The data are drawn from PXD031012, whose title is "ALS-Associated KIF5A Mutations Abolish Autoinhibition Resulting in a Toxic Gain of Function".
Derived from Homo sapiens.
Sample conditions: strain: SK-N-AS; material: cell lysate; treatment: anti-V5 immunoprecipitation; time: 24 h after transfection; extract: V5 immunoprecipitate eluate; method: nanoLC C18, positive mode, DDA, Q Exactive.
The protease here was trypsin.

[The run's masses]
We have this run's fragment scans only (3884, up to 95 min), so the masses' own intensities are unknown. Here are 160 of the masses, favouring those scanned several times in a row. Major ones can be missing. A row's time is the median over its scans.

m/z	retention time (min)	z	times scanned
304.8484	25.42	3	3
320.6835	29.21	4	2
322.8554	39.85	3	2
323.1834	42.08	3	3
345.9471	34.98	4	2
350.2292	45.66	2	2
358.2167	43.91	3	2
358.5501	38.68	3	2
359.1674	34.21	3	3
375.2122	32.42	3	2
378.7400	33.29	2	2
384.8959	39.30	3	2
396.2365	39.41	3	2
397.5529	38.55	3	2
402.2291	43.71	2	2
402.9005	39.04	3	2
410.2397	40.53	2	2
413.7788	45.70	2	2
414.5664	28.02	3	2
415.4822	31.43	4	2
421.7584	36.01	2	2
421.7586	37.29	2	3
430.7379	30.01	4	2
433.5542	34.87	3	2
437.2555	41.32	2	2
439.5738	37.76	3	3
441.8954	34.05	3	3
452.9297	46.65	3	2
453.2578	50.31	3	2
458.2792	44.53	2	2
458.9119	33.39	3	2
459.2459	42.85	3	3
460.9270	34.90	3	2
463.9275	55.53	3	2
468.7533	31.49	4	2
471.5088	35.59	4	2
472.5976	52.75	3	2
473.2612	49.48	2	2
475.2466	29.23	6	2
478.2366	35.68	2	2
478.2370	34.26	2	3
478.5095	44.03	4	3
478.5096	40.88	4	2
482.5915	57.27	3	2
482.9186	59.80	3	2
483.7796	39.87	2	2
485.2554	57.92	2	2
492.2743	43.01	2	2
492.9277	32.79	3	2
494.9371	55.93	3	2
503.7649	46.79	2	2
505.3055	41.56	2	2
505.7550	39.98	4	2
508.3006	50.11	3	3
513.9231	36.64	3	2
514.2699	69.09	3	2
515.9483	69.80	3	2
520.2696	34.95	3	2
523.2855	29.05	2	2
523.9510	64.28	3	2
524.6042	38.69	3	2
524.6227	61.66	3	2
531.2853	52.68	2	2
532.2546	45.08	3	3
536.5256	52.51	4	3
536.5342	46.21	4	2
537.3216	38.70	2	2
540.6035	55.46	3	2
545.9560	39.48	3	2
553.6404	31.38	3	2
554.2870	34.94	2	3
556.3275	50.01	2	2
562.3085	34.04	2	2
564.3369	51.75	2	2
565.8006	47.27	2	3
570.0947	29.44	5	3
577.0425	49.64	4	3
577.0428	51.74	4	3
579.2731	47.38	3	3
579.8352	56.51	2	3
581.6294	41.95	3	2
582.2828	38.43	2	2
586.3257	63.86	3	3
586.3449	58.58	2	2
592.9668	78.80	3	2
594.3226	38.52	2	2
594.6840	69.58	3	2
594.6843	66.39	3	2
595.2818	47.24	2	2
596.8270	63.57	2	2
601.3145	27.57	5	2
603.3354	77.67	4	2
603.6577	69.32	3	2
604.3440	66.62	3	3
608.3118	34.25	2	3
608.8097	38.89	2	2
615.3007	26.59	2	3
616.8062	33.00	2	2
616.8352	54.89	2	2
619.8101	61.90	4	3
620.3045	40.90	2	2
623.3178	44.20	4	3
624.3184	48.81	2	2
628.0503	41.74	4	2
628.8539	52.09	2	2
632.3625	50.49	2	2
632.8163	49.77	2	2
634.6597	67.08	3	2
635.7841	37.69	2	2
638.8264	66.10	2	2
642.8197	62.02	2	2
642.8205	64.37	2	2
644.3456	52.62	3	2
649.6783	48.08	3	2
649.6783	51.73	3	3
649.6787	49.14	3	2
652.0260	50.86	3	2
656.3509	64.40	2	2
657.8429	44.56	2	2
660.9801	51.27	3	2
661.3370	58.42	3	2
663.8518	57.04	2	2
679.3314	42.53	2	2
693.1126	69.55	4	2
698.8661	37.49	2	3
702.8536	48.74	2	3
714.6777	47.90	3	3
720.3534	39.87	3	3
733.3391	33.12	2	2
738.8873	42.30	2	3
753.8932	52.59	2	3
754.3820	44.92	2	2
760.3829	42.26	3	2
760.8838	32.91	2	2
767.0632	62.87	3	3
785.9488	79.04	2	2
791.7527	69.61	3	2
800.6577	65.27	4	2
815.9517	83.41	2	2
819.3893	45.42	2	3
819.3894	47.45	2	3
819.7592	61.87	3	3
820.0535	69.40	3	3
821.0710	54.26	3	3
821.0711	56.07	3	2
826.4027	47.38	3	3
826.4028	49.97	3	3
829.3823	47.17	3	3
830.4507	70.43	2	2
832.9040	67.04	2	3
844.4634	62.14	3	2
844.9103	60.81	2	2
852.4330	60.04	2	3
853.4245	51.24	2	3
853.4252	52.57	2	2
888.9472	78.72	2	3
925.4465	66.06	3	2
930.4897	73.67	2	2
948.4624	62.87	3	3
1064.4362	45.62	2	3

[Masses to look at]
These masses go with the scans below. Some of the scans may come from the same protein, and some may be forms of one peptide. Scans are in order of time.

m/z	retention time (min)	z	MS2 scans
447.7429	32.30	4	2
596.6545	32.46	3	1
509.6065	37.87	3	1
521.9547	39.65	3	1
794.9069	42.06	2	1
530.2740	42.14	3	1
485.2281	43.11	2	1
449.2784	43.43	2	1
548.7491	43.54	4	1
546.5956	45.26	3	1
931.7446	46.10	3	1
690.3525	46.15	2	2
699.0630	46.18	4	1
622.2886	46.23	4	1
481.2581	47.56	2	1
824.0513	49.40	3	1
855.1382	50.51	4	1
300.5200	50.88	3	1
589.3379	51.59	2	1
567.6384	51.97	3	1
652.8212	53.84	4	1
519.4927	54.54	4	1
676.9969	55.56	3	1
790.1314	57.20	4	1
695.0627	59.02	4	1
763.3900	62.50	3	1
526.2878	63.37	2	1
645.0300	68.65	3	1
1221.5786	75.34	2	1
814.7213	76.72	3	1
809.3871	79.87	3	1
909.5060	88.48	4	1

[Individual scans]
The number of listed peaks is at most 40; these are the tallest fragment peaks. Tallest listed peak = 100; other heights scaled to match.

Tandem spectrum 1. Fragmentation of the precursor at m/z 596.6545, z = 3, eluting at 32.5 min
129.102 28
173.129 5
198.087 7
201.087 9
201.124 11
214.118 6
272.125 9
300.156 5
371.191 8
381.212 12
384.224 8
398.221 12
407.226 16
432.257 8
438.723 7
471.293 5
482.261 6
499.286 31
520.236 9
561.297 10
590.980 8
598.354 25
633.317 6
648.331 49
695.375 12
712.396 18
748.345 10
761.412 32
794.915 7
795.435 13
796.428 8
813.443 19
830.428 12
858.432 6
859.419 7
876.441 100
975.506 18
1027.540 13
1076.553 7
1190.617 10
Possible sequences:
  KAEAVVNTVDISEREK, almost certain
Assigned peaks:
876.441,y7+
648.331,y5+
761.412,y6+
499.286,b5+
129.102,y1-H2O+
598.354,b6+
813.443,b8+
712.396,b7+
975.506,y8+
407.226,b8++
795.435,b8-H2O+
1027.540,b10+
398.221,b8-H2O++
381.212,y6++
695.375,b7-NH3+
830.428,y15++
201.124,int TV
561.297,y4+
272.125,int AEA
201.087,int AE
432.257,y3+
371.191,int AEAV
384.224,int AVVN
590.980,p-NH3+++
1076.553,y9+
859.419,y7-NH3+
794.915,y14++
438.723,y7++
482.261,b5-NH3+
214.118,int VN
858.432,y7-H2O+
300.156,int EAV
173.129,int TV-CO
471.293,a5+

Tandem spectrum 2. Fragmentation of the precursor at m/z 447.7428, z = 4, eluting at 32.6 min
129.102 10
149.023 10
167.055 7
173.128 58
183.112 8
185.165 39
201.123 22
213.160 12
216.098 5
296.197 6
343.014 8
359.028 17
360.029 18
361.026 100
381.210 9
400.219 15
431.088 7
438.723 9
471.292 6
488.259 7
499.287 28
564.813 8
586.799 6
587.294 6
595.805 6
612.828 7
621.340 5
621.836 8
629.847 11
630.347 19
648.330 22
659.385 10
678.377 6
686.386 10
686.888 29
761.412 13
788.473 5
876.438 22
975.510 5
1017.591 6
Same neutral mass as scan 1, at another charge and at about the same time. Shared peaks include that scan's b5+, y5+, y6+, y6++, y7+, y7++ and y8+.
Possible sequences:
  KAEAVVNTVDISEREK, highly likely
Assigned peaks:
499.287,b5+
648.330,y5+
876.438,y7+
400.219,b4+
761.412,y6+
129.102,y1-H2O+
438.723,y7++
381.210,y6++
183.112,b2-NH3+
488.259,y8++
587.294,y10-NH3++
595.805,y10++
586.799,y10-H2O++
471.292,a5+
975.510,y8+

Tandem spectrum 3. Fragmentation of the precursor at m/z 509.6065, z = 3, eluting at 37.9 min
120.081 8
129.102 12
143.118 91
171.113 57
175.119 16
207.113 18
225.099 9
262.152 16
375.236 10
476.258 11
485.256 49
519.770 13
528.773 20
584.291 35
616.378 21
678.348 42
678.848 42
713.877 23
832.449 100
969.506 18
Possible sequences:
  VAGIESHSELQISR isolated at M+1, highly likely
Assigned peaks:
832.449,y7+
143.118,a2+
171.113,b2+
485.256,y8++
678.848,y12++ isotope
678.348,y12++
584.291,y10-H2O++
713.877,y13++
616.378,y5+
528.773,y9++
969.506,y8+
262.152,y2+
175.119,y1+
519.770,y9-H2O++
476.258,y8-H2O++
375.236,y3+
225.099,int SH

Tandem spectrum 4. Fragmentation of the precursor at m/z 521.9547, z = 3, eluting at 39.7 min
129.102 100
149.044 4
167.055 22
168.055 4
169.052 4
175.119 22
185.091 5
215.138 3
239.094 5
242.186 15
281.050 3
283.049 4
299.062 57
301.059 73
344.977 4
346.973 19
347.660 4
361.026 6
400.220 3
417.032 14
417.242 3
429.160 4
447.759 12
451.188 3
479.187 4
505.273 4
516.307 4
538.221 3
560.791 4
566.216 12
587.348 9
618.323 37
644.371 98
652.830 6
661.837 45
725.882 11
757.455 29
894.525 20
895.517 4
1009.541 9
Possible sequences:
  IKSPEDHIGAVLER, almost certain
Assigned peaks:
644.371,y6+
661.837,y12++
618.323,y11++
757.455,y7+
175.119,y1+
242.186,b2+
447.759,y8++
725.882,y13++
587.348,y5+
1009.541,y9+
652.830,y12-H2O++
185.091,int SP
505.273,y9++
429.160,int SPED
479.187,int PEDH
516.307,y4+
560.791,y10-H2O++
417.242,y3+
400.220,y3-NH3+

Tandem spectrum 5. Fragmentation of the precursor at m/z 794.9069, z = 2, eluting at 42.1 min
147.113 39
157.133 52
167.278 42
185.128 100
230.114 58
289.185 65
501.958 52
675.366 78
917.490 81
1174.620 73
Possible sequences:
  LAETQEEISAEVAAK, highly likely
Assigned peaks:
185.128,b2+
917.490,y9+
675.366,y7+
289.185,y3+
230.114,int TQ
157.133,a2+
147.113,y1+

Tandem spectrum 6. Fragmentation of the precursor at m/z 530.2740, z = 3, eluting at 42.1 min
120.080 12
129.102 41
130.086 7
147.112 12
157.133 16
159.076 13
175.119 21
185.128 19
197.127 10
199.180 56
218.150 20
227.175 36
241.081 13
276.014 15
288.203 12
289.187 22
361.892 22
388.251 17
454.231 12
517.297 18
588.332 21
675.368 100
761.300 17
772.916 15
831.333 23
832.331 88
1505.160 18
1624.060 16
The same neutral mass as scan 5, in a different charge state and at about the same time. The peaks in common include scan 5's b2+, y1+, y3+ and y7+.
Possible sequences:
  LAETQEEISAEVAAK, almost certain
Assigned peaks:
675.368,y7+
129.102,y1-H2O+
289.187,y3+
588.332,y6+
218.150,y2+
185.128,b2+
517.297,y5+
388.251,y4+
157.133,a2+
147.112,y1+
130.086,y1-NH3+

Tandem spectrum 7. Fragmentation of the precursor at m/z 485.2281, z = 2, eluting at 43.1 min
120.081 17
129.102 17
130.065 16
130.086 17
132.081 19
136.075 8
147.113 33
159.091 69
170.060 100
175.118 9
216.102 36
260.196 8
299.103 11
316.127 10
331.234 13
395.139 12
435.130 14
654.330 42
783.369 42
Possible sequences:
  WEYC[Carbamidomethyl]AIK, almost certain
Assigned peaks:
159.091,imm(W)
654.330,y5+
783.369,y6+
147.113,y1+
129.102,y1-H2O+
130.086,y1-NH3+
331.234,y3+
395.139,int YC[Carbamidomethyl]A
316.127,b2+
260.196,y2+
136.075,imm(Y)

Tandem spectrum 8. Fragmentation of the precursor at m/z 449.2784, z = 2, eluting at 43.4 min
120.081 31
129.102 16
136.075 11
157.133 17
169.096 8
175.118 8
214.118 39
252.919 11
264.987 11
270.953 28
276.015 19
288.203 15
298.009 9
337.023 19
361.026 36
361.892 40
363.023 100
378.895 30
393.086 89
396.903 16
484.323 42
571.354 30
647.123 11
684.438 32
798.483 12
Possible sequences:
  VNLSPVIR, almost certain
Assigned peaks:
484.323,y4+
214.118,b2+
684.438,y6+
571.354,y5+
288.203,y2+
798.483,y7+
175.118,y1+

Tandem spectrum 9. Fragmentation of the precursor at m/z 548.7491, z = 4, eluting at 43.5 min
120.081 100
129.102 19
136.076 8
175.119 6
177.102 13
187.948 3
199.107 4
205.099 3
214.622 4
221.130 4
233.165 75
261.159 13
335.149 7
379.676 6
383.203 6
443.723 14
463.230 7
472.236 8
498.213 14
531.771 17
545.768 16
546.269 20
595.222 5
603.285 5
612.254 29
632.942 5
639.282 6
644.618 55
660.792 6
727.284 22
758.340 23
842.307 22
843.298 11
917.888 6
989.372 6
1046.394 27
Possible sequences:
  FLPERYPDKGFDDNYC[Carbamidomethyl]R, highly likely
Assigned peaks:
120.081,imm(F)
233.165,a2+
644.618,y15+++
612.254,y4+
1046.394,y8+
758.340,int PERYPD
842.307,y6+
727.284,y5+
546.269,int PERY
443.723,b7-NH3++
498.213,y3+
261.159,b2+
136.076,imm(Y)
335.149,y2+
383.203,int PER
175.119,y1+
989.372,y7+
917.888,y14++
595.222,y4-NH3+

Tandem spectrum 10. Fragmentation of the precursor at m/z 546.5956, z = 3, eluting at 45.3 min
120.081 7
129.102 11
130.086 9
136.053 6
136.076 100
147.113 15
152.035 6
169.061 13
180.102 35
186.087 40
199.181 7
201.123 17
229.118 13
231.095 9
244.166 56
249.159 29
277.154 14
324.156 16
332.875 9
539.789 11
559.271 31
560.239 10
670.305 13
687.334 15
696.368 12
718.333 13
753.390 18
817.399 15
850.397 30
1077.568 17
Possible sequences:
  TEIM[Oxidation]SPLYQDEAPK, highly likely
Assigned peaks:
136.076,imm(Y)
244.166,y2+
559.271,y5+
850.397,y7+
249.159,int LY-CO
147.113,y1+
687.334,y6+
277.154,int LY
670.305,y6-NH3+
129.102,y1-H2O+
560.239,b5-H2O+
231.095,b2+
130.086,y1-NH3+

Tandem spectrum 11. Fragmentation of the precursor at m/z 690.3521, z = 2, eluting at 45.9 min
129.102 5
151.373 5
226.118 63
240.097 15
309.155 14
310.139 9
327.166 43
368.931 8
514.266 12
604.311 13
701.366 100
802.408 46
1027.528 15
Possible sequences:
  [Gln->pyro-Glu]-QQLPQTPPSC[Carbamidomethyl]LK, highly likely
Assigned peaks:
701.366,y6+
226.118,int PQ
802.408,y7+
327.166,int PQT
240.097,b2+
1027.528,y9+
309.155,int PQT-H2O
604.311,y5+
514.266,y9++
129.102,y1-H2O+

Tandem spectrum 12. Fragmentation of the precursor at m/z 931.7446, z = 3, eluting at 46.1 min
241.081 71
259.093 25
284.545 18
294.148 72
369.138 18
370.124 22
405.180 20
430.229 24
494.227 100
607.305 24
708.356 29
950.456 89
Possible sequences:
  QPSKEEEEEEEEEQLNQTLAEM[Oxidation]K, about even
Assigned peaks:
494.227,y4+
950.456,y8+
294.148,y2+
241.081,int EE-H2O
708.356,y6+
259.093,int EE
430.229,y4-CH4SO+
607.305,y5+
405.180,y3-H2O+

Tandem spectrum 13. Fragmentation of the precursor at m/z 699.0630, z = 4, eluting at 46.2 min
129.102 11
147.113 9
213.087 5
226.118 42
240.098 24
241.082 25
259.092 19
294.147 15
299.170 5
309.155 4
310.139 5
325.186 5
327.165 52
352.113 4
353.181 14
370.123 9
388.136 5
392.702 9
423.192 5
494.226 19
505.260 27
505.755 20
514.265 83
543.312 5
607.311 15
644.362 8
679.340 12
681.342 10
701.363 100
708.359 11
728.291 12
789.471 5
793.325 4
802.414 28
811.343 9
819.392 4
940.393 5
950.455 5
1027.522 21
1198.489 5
Possible sequences:
  QPSKEEEEEEEEEQLNQTLAEM[Oxidation]K, highly likely
Assigned peaks:
226.118,b2+
494.226,y4+
294.147,y2+
607.311,y5+
728.291,b12-H2O++
129.102,y1-H2O+
708.359,y6+
147.113,y1+
811.343,b7-NH3+
370.123,int EEE-H2O
644.362,y6-CH4SO+
543.312,y5-CH4SO+
388.136,int EEE
950.455,y8+
423.192,y3+
940.393,b8-NH3+
819.392,y7-NH3+

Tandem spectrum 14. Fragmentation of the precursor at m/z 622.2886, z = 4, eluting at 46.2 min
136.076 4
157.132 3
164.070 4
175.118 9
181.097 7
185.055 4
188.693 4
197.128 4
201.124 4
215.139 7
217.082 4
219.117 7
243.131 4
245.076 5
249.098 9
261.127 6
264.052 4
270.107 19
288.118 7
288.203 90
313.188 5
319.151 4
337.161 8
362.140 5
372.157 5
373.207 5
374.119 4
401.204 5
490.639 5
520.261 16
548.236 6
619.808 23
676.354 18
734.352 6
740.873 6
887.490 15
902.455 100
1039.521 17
Possible sequences:
  ASEIM[Oxidation]VDDEELAQHPATTEDIR, highly likely
Assigned peaks:
902.455,y8+
288.203,y2+
619.808,y11++
270.107,b3-H2O+
676.354,y12++
1039.521,y9+
520.261,y9++
175.118,y1+
337.161,int AQH
215.139,int EI-CO
288.118,b3+
548.236,b5+
740.873,y13++
261.127,int IM[Oxidation]
245.076,int DE
401.204,b4+
373.207,a4+
362.140,int M[Oxidation]VD
313.188,int LAQ
374.119,int DEE
243.131,int EI
217.082,int SE

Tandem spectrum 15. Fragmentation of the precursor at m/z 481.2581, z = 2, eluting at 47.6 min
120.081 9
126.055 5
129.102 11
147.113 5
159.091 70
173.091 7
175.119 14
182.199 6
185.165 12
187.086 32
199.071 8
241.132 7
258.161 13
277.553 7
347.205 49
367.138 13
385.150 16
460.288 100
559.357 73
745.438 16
Possible sequences:
  ESWVLTAR, almost certain
Assigned peaks:
460.288,y4+
559.357,y5+
159.091,imm(W)
347.205,y3+
385.150,b3-H2O+
745.438,y6+
175.119,y1+
199.071,b2-H2O+
173.091,int TA

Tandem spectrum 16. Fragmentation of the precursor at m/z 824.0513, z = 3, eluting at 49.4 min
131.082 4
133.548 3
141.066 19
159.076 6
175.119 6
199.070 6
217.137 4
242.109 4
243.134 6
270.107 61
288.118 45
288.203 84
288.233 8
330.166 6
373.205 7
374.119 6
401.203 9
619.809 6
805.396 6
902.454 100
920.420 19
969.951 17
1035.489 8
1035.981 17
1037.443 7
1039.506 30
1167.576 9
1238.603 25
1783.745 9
Compared with scan 14, this peptide measures about 15.99 Da lighter. The peaks in common include that scan's b3+, b4+, y1+, y2+, y8+, y9+ and y11++.
Possible sequences:
  ASEIMVDDEELAQHPATTEDIR, almost certain
Assigned peaks:
902.454,y8+
288.203,y2+
270.107,b3-H2O+
288.118,b3+
1039.506,y9+
1238.603,y11+
141.066,b2-H2O+
920.420,y16++
969.951,b18++
401.203,b4+
1167.576,y10+
1035.489,y18++
373.205,a4+
805.396,y7+
243.134,int EI
374.119,int DEE
159.076,b2+
619.809,y11++
330.166,int SEI
175.119,y1+
131.082,a2+

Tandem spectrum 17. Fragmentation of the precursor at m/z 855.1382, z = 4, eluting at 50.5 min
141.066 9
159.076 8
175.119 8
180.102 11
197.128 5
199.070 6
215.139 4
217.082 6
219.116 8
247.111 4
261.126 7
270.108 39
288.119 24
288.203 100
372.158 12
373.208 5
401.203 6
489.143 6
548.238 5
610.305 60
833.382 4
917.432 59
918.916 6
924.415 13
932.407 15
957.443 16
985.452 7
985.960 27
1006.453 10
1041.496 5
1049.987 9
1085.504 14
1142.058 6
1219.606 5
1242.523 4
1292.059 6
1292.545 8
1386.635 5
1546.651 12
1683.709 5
Relative to scan 14, the neutral mass is about 931.40 Da heavier. Recurring here: that scan's b3+, b4+, b5+, y1+ and y2+. Shifted by that mass, divided by the ion's charge: scan 14's y9++ to 985.960 (y16++ here), y11++ to 1085.504 (y18++ here), y12++ to 1142.058 (y19++ here).
Possible sequences:
  ASEIM[Oxidation]VDDEELAQHPATTEDIRVC[Carbamidomethyl]C[Carbamidomethyl]QDIR, almost certain
Assigned peaks:
288.203,y2+
610.305,y9++
917.432,y15++
270.108,b3-H2O+
985.960,y16++
288.119,b3+
957.443,y24+++
932.407,y7-H2O+
1085.504,y18++
924.415,y23+++
1006.453,y25+++
1049.987,y17++
141.066,b2-H2O+
175.119,y1+
159.076,b2+
219.116,int M[Oxidation]V-CO
261.126,int IM[Oxidation]
401.203,b4+
1142.058,y19++
217.082,int SE
199.070,int SE-H2O
489.143,int DDEE
373.208,a4+
548.238,b5+
1219.606,y9+
833.382,y13++
247.111,int M[Oxidation]V

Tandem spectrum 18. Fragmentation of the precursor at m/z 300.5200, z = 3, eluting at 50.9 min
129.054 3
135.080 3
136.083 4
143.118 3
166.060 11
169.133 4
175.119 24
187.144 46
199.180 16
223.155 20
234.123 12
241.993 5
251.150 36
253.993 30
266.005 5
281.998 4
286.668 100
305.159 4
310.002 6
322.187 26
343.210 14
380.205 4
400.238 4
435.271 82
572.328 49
Possible sequences:
  TLIHLFR, almost certain
Assigned peaks:
286.668,y4++
435.271,y3+
572.328,y4+
187.144,a2+
251.150,int IH
322.187,y2+
175.119,y1+
223.155,int IH-CO
343.210,y5++
305.159,y2-NH3+

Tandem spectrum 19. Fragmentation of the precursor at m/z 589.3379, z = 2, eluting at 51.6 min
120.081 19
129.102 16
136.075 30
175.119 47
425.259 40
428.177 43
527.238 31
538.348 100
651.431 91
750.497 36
Possible sequences:
  [Gln->pyro-Glu]-QTSQVILHLR, almost certain
Assigned peaks:
538.348,y4+
651.431,y5+
175.119,y1+
428.177,b4+
425.259,y3+
750.497,y6+
527.238,b5+

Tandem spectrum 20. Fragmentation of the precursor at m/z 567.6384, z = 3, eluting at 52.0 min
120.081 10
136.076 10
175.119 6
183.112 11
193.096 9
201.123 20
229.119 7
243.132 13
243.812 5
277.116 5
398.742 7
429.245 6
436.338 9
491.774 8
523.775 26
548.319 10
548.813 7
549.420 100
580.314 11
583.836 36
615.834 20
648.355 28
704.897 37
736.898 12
Possible sequences:
  EVLEALGEVM[Oxidation]VSRPR, highly likely
Assigned peaks:
704.897,y13-CH4SO++
583.836,y11-CH4SO++
523.775,y9++
201.123,a2+
615.834,y11++
736.898,y13++
580.314,y10++
548.319,y10-CH4SO++
491.774,y9-CH4SO++
229.119,b2+
175.119,y1+

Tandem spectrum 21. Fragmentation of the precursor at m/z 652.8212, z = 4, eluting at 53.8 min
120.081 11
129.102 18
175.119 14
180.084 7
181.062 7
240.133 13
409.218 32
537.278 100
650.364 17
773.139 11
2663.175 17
Possible sequences:
  EKLQEEMLQREEAENTLQSFR, about even
Assigned peaks:
537.278,y4+
409.218,y3+
650.364,y5+
175.119,y1+
240.133,b2-H2O+
120.081,imm(F)

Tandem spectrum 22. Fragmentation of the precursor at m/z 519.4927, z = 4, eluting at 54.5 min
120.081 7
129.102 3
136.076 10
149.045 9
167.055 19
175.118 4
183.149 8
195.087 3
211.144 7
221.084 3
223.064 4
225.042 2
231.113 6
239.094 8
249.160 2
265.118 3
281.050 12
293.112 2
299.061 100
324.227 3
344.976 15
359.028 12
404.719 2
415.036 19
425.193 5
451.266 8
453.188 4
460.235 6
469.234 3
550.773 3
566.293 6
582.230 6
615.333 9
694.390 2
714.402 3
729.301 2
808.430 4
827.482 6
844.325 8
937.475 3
Possible sequences:
  EFGHEFDLYENKDYIR, highly likely
Assigned peaks:
136.076,imm(Y)
451.266,y3+
844.325,b7-H2O+
120.081,imm(F)
566.293,y4+
460.235,y7-H2O++
582.230,b5-H2O+
808.430,y6+
175.118,y1+
453.188,b4-H2O+
550.773,y8++
937.475,y7+
729.301,b6-H2O+
404.719,y6++
694.390,y5+

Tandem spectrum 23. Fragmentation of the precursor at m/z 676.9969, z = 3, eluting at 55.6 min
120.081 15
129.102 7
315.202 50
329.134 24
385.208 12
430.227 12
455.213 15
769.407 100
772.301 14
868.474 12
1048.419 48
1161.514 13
Possible sequences:
  GPKSDDDGFEIVPIEDPAK, highly likely
Assigned peaks:
769.407,y7+
315.202,y3+
1048.419,b10+
455.213,int PIED
120.081,imm(F)
772.301,b8+
1161.514,b11+
385.208,y7++
430.227,y4+
868.474,y8+
129.102,y1-H2O+

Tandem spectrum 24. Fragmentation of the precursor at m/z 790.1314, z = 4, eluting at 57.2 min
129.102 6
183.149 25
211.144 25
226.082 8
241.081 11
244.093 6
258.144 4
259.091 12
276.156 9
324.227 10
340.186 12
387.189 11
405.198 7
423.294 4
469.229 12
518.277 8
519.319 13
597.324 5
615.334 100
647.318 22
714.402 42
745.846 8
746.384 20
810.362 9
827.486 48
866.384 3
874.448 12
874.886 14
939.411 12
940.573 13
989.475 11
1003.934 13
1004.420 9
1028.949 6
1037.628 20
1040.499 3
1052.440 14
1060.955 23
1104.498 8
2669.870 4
Possible sequences:
  M[Oxidation]RLTEVQDDKEEEEEENPLLVPLEEK, almost certain
Assigned peaks:
615.334,y5+
827.486,y7+
714.402,y6+
211.144,int PL
183.149,int PL-CO
1060.955,b17++
647.318,b5+
746.384,b6+
1037.628,y9+
1052.440,b17-NH3++
874.886,b14++
519.319,y9++
1003.934,b16++
940.573,y8+
874.448,b7+
340.186,int PLE
259.091,int EE
939.411,b15++
469.229,int PLEE
241.081,int EE-H2O
387.189,y3-H2O+
989.475,b8+
324.227,int PLL
276.156,y2+
810.362,b13++
518.277,b4+
1104.498,b9+
745.846,b12++
405.198,y3+
244.093,int QD
129.102,y1-H2O+
597.324,y5-H2O+
258.144,y2-H2O+
423.294,int PLLV
866.384,b14-NH3++
1040.499,b9-CH4SO+

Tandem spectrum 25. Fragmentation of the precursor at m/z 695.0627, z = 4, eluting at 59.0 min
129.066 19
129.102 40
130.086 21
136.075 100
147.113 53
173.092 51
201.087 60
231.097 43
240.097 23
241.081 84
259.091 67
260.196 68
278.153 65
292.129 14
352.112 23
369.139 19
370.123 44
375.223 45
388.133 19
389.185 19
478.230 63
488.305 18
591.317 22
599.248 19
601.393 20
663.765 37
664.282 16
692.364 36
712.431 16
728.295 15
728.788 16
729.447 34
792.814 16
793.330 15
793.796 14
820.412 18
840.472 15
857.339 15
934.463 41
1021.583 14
Against scan 13, the neutral mass is about 16.00 Da lighter. The peaks in common include scan 13's y1+. Moved by the same mass: scan 13's y2+ to 278.153, y4+ to 478.230, y5+ to 591.317, y6+ to 692.364, y8+ to 934.463.
Possible sequences:
  QPSKEEEEEEEEEQLNQTLAEMK, highly likely
Assigned peaks:
278.153,y2+
478.230,y4+
147.113,y1+
370.123,int EEE-H2O
934.463,y8+
129.102,y1-H2O+
663.765,b11-H2O++
692.364,y6+
591.317,y5+
130.086,y1-NH3+
599.248,b10-H2O++
388.133,int EEE
389.185,y3-H2O+
792.814,b13-H2O++
728.788,b12-NH3++
728.295,b12-H2O++
857.339,b14-NH3++

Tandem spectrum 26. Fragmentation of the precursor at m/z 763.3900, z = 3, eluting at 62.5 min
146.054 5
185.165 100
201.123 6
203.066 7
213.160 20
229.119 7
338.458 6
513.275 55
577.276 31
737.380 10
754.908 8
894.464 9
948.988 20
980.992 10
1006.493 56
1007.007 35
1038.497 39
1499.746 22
Possible sequences:
  VIDSSDVVVQVLDARDPM[Oxidation]GTR, highly likely
Assigned peaks:
185.165,a2+
513.275,y5-CH4SO+
1038.497,y19++
1007.007,b19++
577.276,y5+
213.160,b2+
948.988,y18-CH4SO++
980.992,y18++
737.380,y13++
203.066,int DS
229.119,int ID
201.123,int ID-CO

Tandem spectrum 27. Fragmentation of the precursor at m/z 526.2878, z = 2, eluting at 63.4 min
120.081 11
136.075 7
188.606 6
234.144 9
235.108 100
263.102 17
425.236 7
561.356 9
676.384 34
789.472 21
Possible sequences:
  DFIDLTLSK, almost certain
Assigned peaks:
235.108,a2+
676.384,y6+
789.472,y7+
263.102,b2+
120.081,imm(F)
234.144,y2+
561.356,y5+

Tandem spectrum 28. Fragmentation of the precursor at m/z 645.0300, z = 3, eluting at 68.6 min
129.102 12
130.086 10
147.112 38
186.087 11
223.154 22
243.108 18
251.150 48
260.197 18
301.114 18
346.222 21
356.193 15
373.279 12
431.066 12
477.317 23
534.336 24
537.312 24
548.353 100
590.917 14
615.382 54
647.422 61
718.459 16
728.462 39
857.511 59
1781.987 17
Possible sequences:
  HILLAVANDEELNQLLK, almost certain
Assigned peaks:
548.353,b5+
647.422,b6+
857.511,y7+
615.382,y5+
251.150,b2+
728.462,y6+
147.112,y1+
477.317,b4+
223.154,a2+
346.222,b3-H2O+
243.108,int NQ
260.197,y2+
301.114,int AND
718.459,b7+
356.193,int LNQ
373.279,y3+
129.102,y1-H2O+
186.087,int AN
130.086,y1-NH3+

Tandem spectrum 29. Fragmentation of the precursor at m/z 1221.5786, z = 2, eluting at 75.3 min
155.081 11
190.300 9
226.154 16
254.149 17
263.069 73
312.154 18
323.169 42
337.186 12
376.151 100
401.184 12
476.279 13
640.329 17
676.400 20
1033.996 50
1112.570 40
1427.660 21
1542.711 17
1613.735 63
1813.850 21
Possible sequences:
  M[Oxidation]DLPGVSIADEGETGMFSLSTIR, highly likely
Assigned peaks:
376.151,b3+
263.069,b2+
1613.735,y15+
1033.996,y20++
1112.570,y10+
1813.850,y17+
1427.660,y13+
676.400,y6+
312.154,b3-CH4SO+
1542.711,y14+
254.149,int PGV
476.279,y4+
155.081,int PG

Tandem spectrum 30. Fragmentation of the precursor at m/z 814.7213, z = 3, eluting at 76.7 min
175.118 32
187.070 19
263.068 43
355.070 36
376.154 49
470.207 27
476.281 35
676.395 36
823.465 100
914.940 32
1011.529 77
Same neutral mass as scan 29, in a different charge state. Shared peaks include that scan's b2+, b3+, y4+ and y6+.
Possible sequences:
  M[Oxidation]DLPGVSIADEGETGMFSLSTIR, highly likely
Assigned peaks:
823.465,y7+
1011.529,y9+
376.154,b3+
263.068,b2+
676.395,y6+
476.281,y4+
175.118,y1+
187.070,int AD

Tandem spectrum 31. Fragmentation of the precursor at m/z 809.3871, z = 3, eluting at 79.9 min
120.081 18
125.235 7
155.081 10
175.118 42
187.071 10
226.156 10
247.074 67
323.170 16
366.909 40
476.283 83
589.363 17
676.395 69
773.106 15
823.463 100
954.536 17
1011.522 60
Compared with scan 30, the neutral mass is about 16.00 Da lighter. The peaks in common include scan 30's y1+, y4+, y6+, y7+ and y9+.
Possible sequences:
  MDLPGVSIADEGETGMFSLSTIR, highly likely
Assigned peaks:
823.463,y7+
476.283,y4+
676.395,y6+
247.074,b2+
1011.522,y9+
175.118,y1+
120.081,imm(F)
589.363,y5+
187.071,int AD
155.081,int PG

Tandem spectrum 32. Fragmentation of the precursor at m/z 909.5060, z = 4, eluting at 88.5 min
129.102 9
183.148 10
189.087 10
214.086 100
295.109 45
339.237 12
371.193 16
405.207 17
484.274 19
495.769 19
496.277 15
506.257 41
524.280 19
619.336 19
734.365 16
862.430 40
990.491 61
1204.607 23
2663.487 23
Possible sequences:
  FM[Oxidation]PVSSLIVGVDLVPIKPLPNVVTLQQDITTER, highly likely
Assigned peaks:
990.491,y8+
295.109,b2+
506.257,y4+
862.430,y7+
1204.607,y10+
484.274,int PVSSL
619.336,y5+
405.207,y3+
734.365,y6+
371.193,int PVSS
339.237,int PIK

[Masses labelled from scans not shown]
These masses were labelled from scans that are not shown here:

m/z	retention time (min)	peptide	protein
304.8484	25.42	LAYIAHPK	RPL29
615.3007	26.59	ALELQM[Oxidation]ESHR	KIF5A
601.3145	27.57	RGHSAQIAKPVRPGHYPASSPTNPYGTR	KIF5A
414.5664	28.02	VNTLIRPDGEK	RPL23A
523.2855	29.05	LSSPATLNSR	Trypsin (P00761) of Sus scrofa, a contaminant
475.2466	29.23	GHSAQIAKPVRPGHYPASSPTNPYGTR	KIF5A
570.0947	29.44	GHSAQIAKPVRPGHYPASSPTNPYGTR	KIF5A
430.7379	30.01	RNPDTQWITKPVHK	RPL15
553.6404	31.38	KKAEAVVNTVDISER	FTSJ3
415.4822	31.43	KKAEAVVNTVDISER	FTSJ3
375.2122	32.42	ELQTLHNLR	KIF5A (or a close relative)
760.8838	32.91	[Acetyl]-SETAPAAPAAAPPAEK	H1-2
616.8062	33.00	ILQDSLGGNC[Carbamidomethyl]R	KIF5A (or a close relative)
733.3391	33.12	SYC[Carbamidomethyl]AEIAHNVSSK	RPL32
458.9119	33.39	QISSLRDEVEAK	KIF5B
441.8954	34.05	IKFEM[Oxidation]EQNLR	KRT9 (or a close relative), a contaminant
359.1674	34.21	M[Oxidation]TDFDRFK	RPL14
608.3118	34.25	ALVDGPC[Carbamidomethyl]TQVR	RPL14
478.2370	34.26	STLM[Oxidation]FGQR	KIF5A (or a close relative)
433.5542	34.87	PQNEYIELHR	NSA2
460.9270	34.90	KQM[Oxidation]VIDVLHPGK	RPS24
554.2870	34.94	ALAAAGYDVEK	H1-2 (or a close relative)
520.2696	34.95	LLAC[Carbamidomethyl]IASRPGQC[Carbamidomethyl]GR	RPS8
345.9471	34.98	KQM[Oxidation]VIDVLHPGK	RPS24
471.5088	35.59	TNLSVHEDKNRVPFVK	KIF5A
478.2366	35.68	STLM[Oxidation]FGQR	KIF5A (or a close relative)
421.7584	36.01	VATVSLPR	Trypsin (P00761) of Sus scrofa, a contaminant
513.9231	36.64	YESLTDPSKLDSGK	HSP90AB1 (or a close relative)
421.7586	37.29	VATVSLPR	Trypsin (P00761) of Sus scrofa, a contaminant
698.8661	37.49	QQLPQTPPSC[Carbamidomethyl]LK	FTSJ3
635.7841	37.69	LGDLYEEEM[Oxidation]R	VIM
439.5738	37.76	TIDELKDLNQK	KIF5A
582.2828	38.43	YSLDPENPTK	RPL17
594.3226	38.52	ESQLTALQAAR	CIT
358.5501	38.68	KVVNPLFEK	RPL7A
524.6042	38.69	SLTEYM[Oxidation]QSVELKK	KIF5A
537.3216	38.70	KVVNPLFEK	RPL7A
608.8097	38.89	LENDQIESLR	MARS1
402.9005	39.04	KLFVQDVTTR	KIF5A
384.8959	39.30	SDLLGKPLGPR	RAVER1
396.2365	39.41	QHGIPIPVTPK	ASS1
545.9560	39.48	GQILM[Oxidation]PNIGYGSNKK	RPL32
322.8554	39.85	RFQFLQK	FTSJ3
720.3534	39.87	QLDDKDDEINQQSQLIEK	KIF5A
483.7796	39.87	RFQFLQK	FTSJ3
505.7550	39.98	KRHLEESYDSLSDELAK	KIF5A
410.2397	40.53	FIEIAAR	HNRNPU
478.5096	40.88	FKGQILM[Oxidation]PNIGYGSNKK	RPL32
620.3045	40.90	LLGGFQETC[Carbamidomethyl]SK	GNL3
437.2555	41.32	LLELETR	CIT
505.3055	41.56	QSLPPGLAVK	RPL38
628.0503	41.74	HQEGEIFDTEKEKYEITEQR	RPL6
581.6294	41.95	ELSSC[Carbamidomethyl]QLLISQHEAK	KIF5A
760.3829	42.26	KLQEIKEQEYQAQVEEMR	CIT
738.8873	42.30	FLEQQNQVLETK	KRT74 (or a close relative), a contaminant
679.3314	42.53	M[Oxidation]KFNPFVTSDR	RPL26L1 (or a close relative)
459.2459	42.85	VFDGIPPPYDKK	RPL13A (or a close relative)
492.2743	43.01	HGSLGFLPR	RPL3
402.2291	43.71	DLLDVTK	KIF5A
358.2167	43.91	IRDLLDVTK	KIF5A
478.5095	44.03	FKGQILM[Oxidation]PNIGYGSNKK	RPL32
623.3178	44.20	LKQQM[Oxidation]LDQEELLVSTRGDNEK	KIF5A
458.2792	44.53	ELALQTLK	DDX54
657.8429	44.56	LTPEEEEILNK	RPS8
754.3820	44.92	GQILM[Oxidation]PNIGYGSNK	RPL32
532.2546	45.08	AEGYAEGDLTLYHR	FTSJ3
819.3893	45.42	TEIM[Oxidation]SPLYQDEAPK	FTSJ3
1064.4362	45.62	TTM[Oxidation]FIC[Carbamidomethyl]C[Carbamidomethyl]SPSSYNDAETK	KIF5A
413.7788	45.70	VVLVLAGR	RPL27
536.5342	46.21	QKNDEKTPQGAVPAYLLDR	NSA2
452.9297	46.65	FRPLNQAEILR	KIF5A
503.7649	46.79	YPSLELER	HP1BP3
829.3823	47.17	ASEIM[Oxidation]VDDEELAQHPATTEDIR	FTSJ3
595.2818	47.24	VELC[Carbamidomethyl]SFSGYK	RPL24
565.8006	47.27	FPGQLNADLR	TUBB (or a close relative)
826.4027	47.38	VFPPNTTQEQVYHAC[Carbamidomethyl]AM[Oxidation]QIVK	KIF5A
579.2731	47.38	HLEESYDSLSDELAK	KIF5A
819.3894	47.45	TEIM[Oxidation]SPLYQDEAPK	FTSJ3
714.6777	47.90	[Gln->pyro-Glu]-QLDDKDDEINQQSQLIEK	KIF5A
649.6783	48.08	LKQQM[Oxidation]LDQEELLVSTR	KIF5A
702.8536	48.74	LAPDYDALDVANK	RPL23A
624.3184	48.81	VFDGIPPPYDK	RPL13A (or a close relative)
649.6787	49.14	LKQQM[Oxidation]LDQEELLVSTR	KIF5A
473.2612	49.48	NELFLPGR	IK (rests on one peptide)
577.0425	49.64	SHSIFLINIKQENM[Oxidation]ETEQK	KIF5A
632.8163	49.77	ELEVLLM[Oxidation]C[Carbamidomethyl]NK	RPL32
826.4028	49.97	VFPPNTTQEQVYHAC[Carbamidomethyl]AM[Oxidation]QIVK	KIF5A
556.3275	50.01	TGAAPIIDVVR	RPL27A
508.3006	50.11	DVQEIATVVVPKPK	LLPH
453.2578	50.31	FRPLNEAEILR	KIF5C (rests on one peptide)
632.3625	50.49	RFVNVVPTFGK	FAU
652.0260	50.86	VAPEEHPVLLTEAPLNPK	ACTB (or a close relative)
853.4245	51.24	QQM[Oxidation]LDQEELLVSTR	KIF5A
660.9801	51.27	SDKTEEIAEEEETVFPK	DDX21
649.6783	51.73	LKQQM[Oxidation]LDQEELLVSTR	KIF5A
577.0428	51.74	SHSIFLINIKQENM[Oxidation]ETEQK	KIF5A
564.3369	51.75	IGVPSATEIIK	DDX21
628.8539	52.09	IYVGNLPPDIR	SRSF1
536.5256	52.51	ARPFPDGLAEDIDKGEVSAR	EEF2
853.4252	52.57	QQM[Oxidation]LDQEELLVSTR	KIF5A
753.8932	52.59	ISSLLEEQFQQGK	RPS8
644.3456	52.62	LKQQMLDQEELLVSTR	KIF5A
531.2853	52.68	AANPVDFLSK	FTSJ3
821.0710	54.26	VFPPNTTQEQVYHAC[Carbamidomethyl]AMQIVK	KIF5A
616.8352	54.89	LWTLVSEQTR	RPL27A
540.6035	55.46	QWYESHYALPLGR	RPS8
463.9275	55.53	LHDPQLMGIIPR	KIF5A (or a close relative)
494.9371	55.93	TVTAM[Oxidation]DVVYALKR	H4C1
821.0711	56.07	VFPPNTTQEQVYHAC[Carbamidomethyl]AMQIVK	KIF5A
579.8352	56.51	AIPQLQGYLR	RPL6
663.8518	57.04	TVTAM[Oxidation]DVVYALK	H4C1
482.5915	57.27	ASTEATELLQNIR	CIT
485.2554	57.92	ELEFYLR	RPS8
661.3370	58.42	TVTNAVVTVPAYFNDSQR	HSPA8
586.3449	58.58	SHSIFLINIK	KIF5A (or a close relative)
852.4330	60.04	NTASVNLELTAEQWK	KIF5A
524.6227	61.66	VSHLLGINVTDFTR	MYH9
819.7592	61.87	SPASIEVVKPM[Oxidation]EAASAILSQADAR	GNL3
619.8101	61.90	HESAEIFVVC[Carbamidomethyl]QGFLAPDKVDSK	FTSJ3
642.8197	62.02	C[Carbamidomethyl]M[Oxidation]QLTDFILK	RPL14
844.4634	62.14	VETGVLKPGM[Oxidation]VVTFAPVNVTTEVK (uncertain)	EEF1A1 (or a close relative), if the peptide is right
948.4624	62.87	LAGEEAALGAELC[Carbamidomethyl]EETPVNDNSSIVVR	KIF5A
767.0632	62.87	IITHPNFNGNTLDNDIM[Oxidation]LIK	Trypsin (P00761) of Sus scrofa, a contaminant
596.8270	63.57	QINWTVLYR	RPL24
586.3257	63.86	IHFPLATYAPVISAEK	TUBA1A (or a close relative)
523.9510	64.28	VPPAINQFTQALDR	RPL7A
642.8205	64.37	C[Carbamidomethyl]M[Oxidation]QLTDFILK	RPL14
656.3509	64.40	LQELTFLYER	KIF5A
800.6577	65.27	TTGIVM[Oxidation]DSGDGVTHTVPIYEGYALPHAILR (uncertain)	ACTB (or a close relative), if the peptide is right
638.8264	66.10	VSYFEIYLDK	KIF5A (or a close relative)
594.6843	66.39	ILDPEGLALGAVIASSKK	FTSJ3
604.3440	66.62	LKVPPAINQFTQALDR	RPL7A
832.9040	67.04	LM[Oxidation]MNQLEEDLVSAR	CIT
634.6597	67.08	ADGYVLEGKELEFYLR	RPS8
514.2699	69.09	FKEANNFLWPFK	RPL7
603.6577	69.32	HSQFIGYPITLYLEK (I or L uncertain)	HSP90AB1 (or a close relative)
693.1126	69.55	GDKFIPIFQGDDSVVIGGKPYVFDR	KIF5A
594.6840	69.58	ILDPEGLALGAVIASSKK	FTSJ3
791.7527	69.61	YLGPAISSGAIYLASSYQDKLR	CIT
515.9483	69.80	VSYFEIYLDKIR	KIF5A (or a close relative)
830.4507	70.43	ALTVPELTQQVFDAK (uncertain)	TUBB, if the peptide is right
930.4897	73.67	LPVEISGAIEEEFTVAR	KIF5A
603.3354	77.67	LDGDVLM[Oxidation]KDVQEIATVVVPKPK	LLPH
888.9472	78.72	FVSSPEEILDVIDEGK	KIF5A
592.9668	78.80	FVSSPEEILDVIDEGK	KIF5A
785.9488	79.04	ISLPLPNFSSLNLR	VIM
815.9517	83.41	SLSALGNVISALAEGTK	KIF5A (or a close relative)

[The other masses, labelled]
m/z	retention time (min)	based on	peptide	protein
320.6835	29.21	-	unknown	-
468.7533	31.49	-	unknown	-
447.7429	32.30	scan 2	KAEAVVNTVDISEREK	FTSJ3
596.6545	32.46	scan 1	KAEAVVNTVDISEREK	FTSJ3
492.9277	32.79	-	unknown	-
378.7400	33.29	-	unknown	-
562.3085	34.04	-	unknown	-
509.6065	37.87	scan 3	VAGIESHSELQISR isolated at M+1	NUMA1
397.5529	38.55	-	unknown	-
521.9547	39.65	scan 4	IKSPEDHIGAVLER	GNL2
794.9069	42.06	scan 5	LAETQEEISAEVAAK	LUC7L2
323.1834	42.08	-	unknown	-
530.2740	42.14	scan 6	LAETQEEISAEVAAK	LUC7L2
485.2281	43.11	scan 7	WEYC[Carbamidomethyl]AIK	HGF
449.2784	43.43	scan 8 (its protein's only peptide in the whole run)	VNLSPVIR	CCDC71 (rests on one peptide)
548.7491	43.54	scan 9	FLPERYPDKGFDDNYC[Carbamidomethyl]R	HGF
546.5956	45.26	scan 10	TEIM[Oxidation]SPLYQDEAPK	FTSJ3
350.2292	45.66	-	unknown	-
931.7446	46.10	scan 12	QPSKEEEEEEEEEQLNQTLAEM[Oxidation]K (uncertain)	FTSJ3, if the peptide is right
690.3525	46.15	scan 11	[Gln->pyro-Glu]-QQLPQTPPSC[Carbamidomethyl]LK	FTSJ3
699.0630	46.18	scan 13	QPSKEEEEEEEEEQLNQTLAEM[Oxidation]K	FTSJ3
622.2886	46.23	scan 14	ASEIM[Oxidation]VDDEELAQHPATTEDIR	FTSJ3
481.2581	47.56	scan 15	ESWVLTAR	HGF
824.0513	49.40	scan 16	ASEIMVDDEELAQHPATTEDIR	FTSJ3
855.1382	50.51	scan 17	ASEIM[Oxidation]VDDEELAQHPATTEDIRVC[Carbamidomethyl]C[Carbamidomethyl]QDIR	FTSJ3
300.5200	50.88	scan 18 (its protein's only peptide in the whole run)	TLIHLFR	SDAD1 (rests on one peptide)
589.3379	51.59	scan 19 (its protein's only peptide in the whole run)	[Gln->pyro-Glu]-QTSQVILHLR	ZNF660 (rests on one peptide)
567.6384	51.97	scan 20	EVLEALGEVM[Oxidation]VSRPR	ABCF1
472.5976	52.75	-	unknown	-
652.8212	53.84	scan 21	EKLQEEMLQREEAENTLQSFR (uncertain)	-
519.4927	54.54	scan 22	EFGHEFDLYENKDYIR	HGF
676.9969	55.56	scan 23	GPKSDDDGFEIVPIEDPAK	FTSJ3
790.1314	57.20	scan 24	M[Oxidation]RLTEVQDDKEEEEEENPLLVPLEEK	FTSJ3
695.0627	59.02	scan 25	QPSKEEEEEEEEEQLNQTLAEMK	FTSJ3
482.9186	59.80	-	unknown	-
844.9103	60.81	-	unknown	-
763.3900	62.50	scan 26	VIDSSDVVVQVLDARDPM[Oxidation]GTR	GNL2
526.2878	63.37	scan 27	DFIDLTLSK	GTPBP4
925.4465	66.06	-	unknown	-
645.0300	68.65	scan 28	HILLAVANDEELNQLLK	MACROH2A1 (or a close relative)
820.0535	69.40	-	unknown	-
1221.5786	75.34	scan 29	M[Oxidation]DLPGVSIADEGETGMFSLSTIR	FTSJ3
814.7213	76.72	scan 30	M[Oxidation]DLPGVSIADEGETGMFSLSTIR	FTSJ3
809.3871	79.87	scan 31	MDLPGVSIADEGETGMFSLSTIR	FTSJ3
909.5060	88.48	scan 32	FM[Oxidation]PVSSLIVGVDLVPIKPLPNVVTLQQDITTER	FTSJ3

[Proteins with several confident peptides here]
- Scans 1, 2, 10, 11, 13, 14, 16, 17, 23, 24, 25, 29, 30, 31 and 32: 10 peptides of pre-rRNA 2'-O-ribose RNA methyltransferase FTSJ3 (FTSJ3, Q8IY81). These scans cover residues 65-97, 270-298, 354-376, 405-427, 493-518, 568-593, 641-659 and 763-778 of its 847 residues. Scan 12 may belong here too.
- Scans 4 and 26: 2 peptides of Nucleolar GTP-binding protein 2 (GNL2, Q13823). These scans cover residues 213-233 and 387-400 of its 731 residues.
- Scans 7, 9, 15 and 22: 4 peptides of Hepatocyte growth factor (HGF, P14210). These scans cover residues 111-126, 245-261, 280-286 and 526-533 of its 728 residues.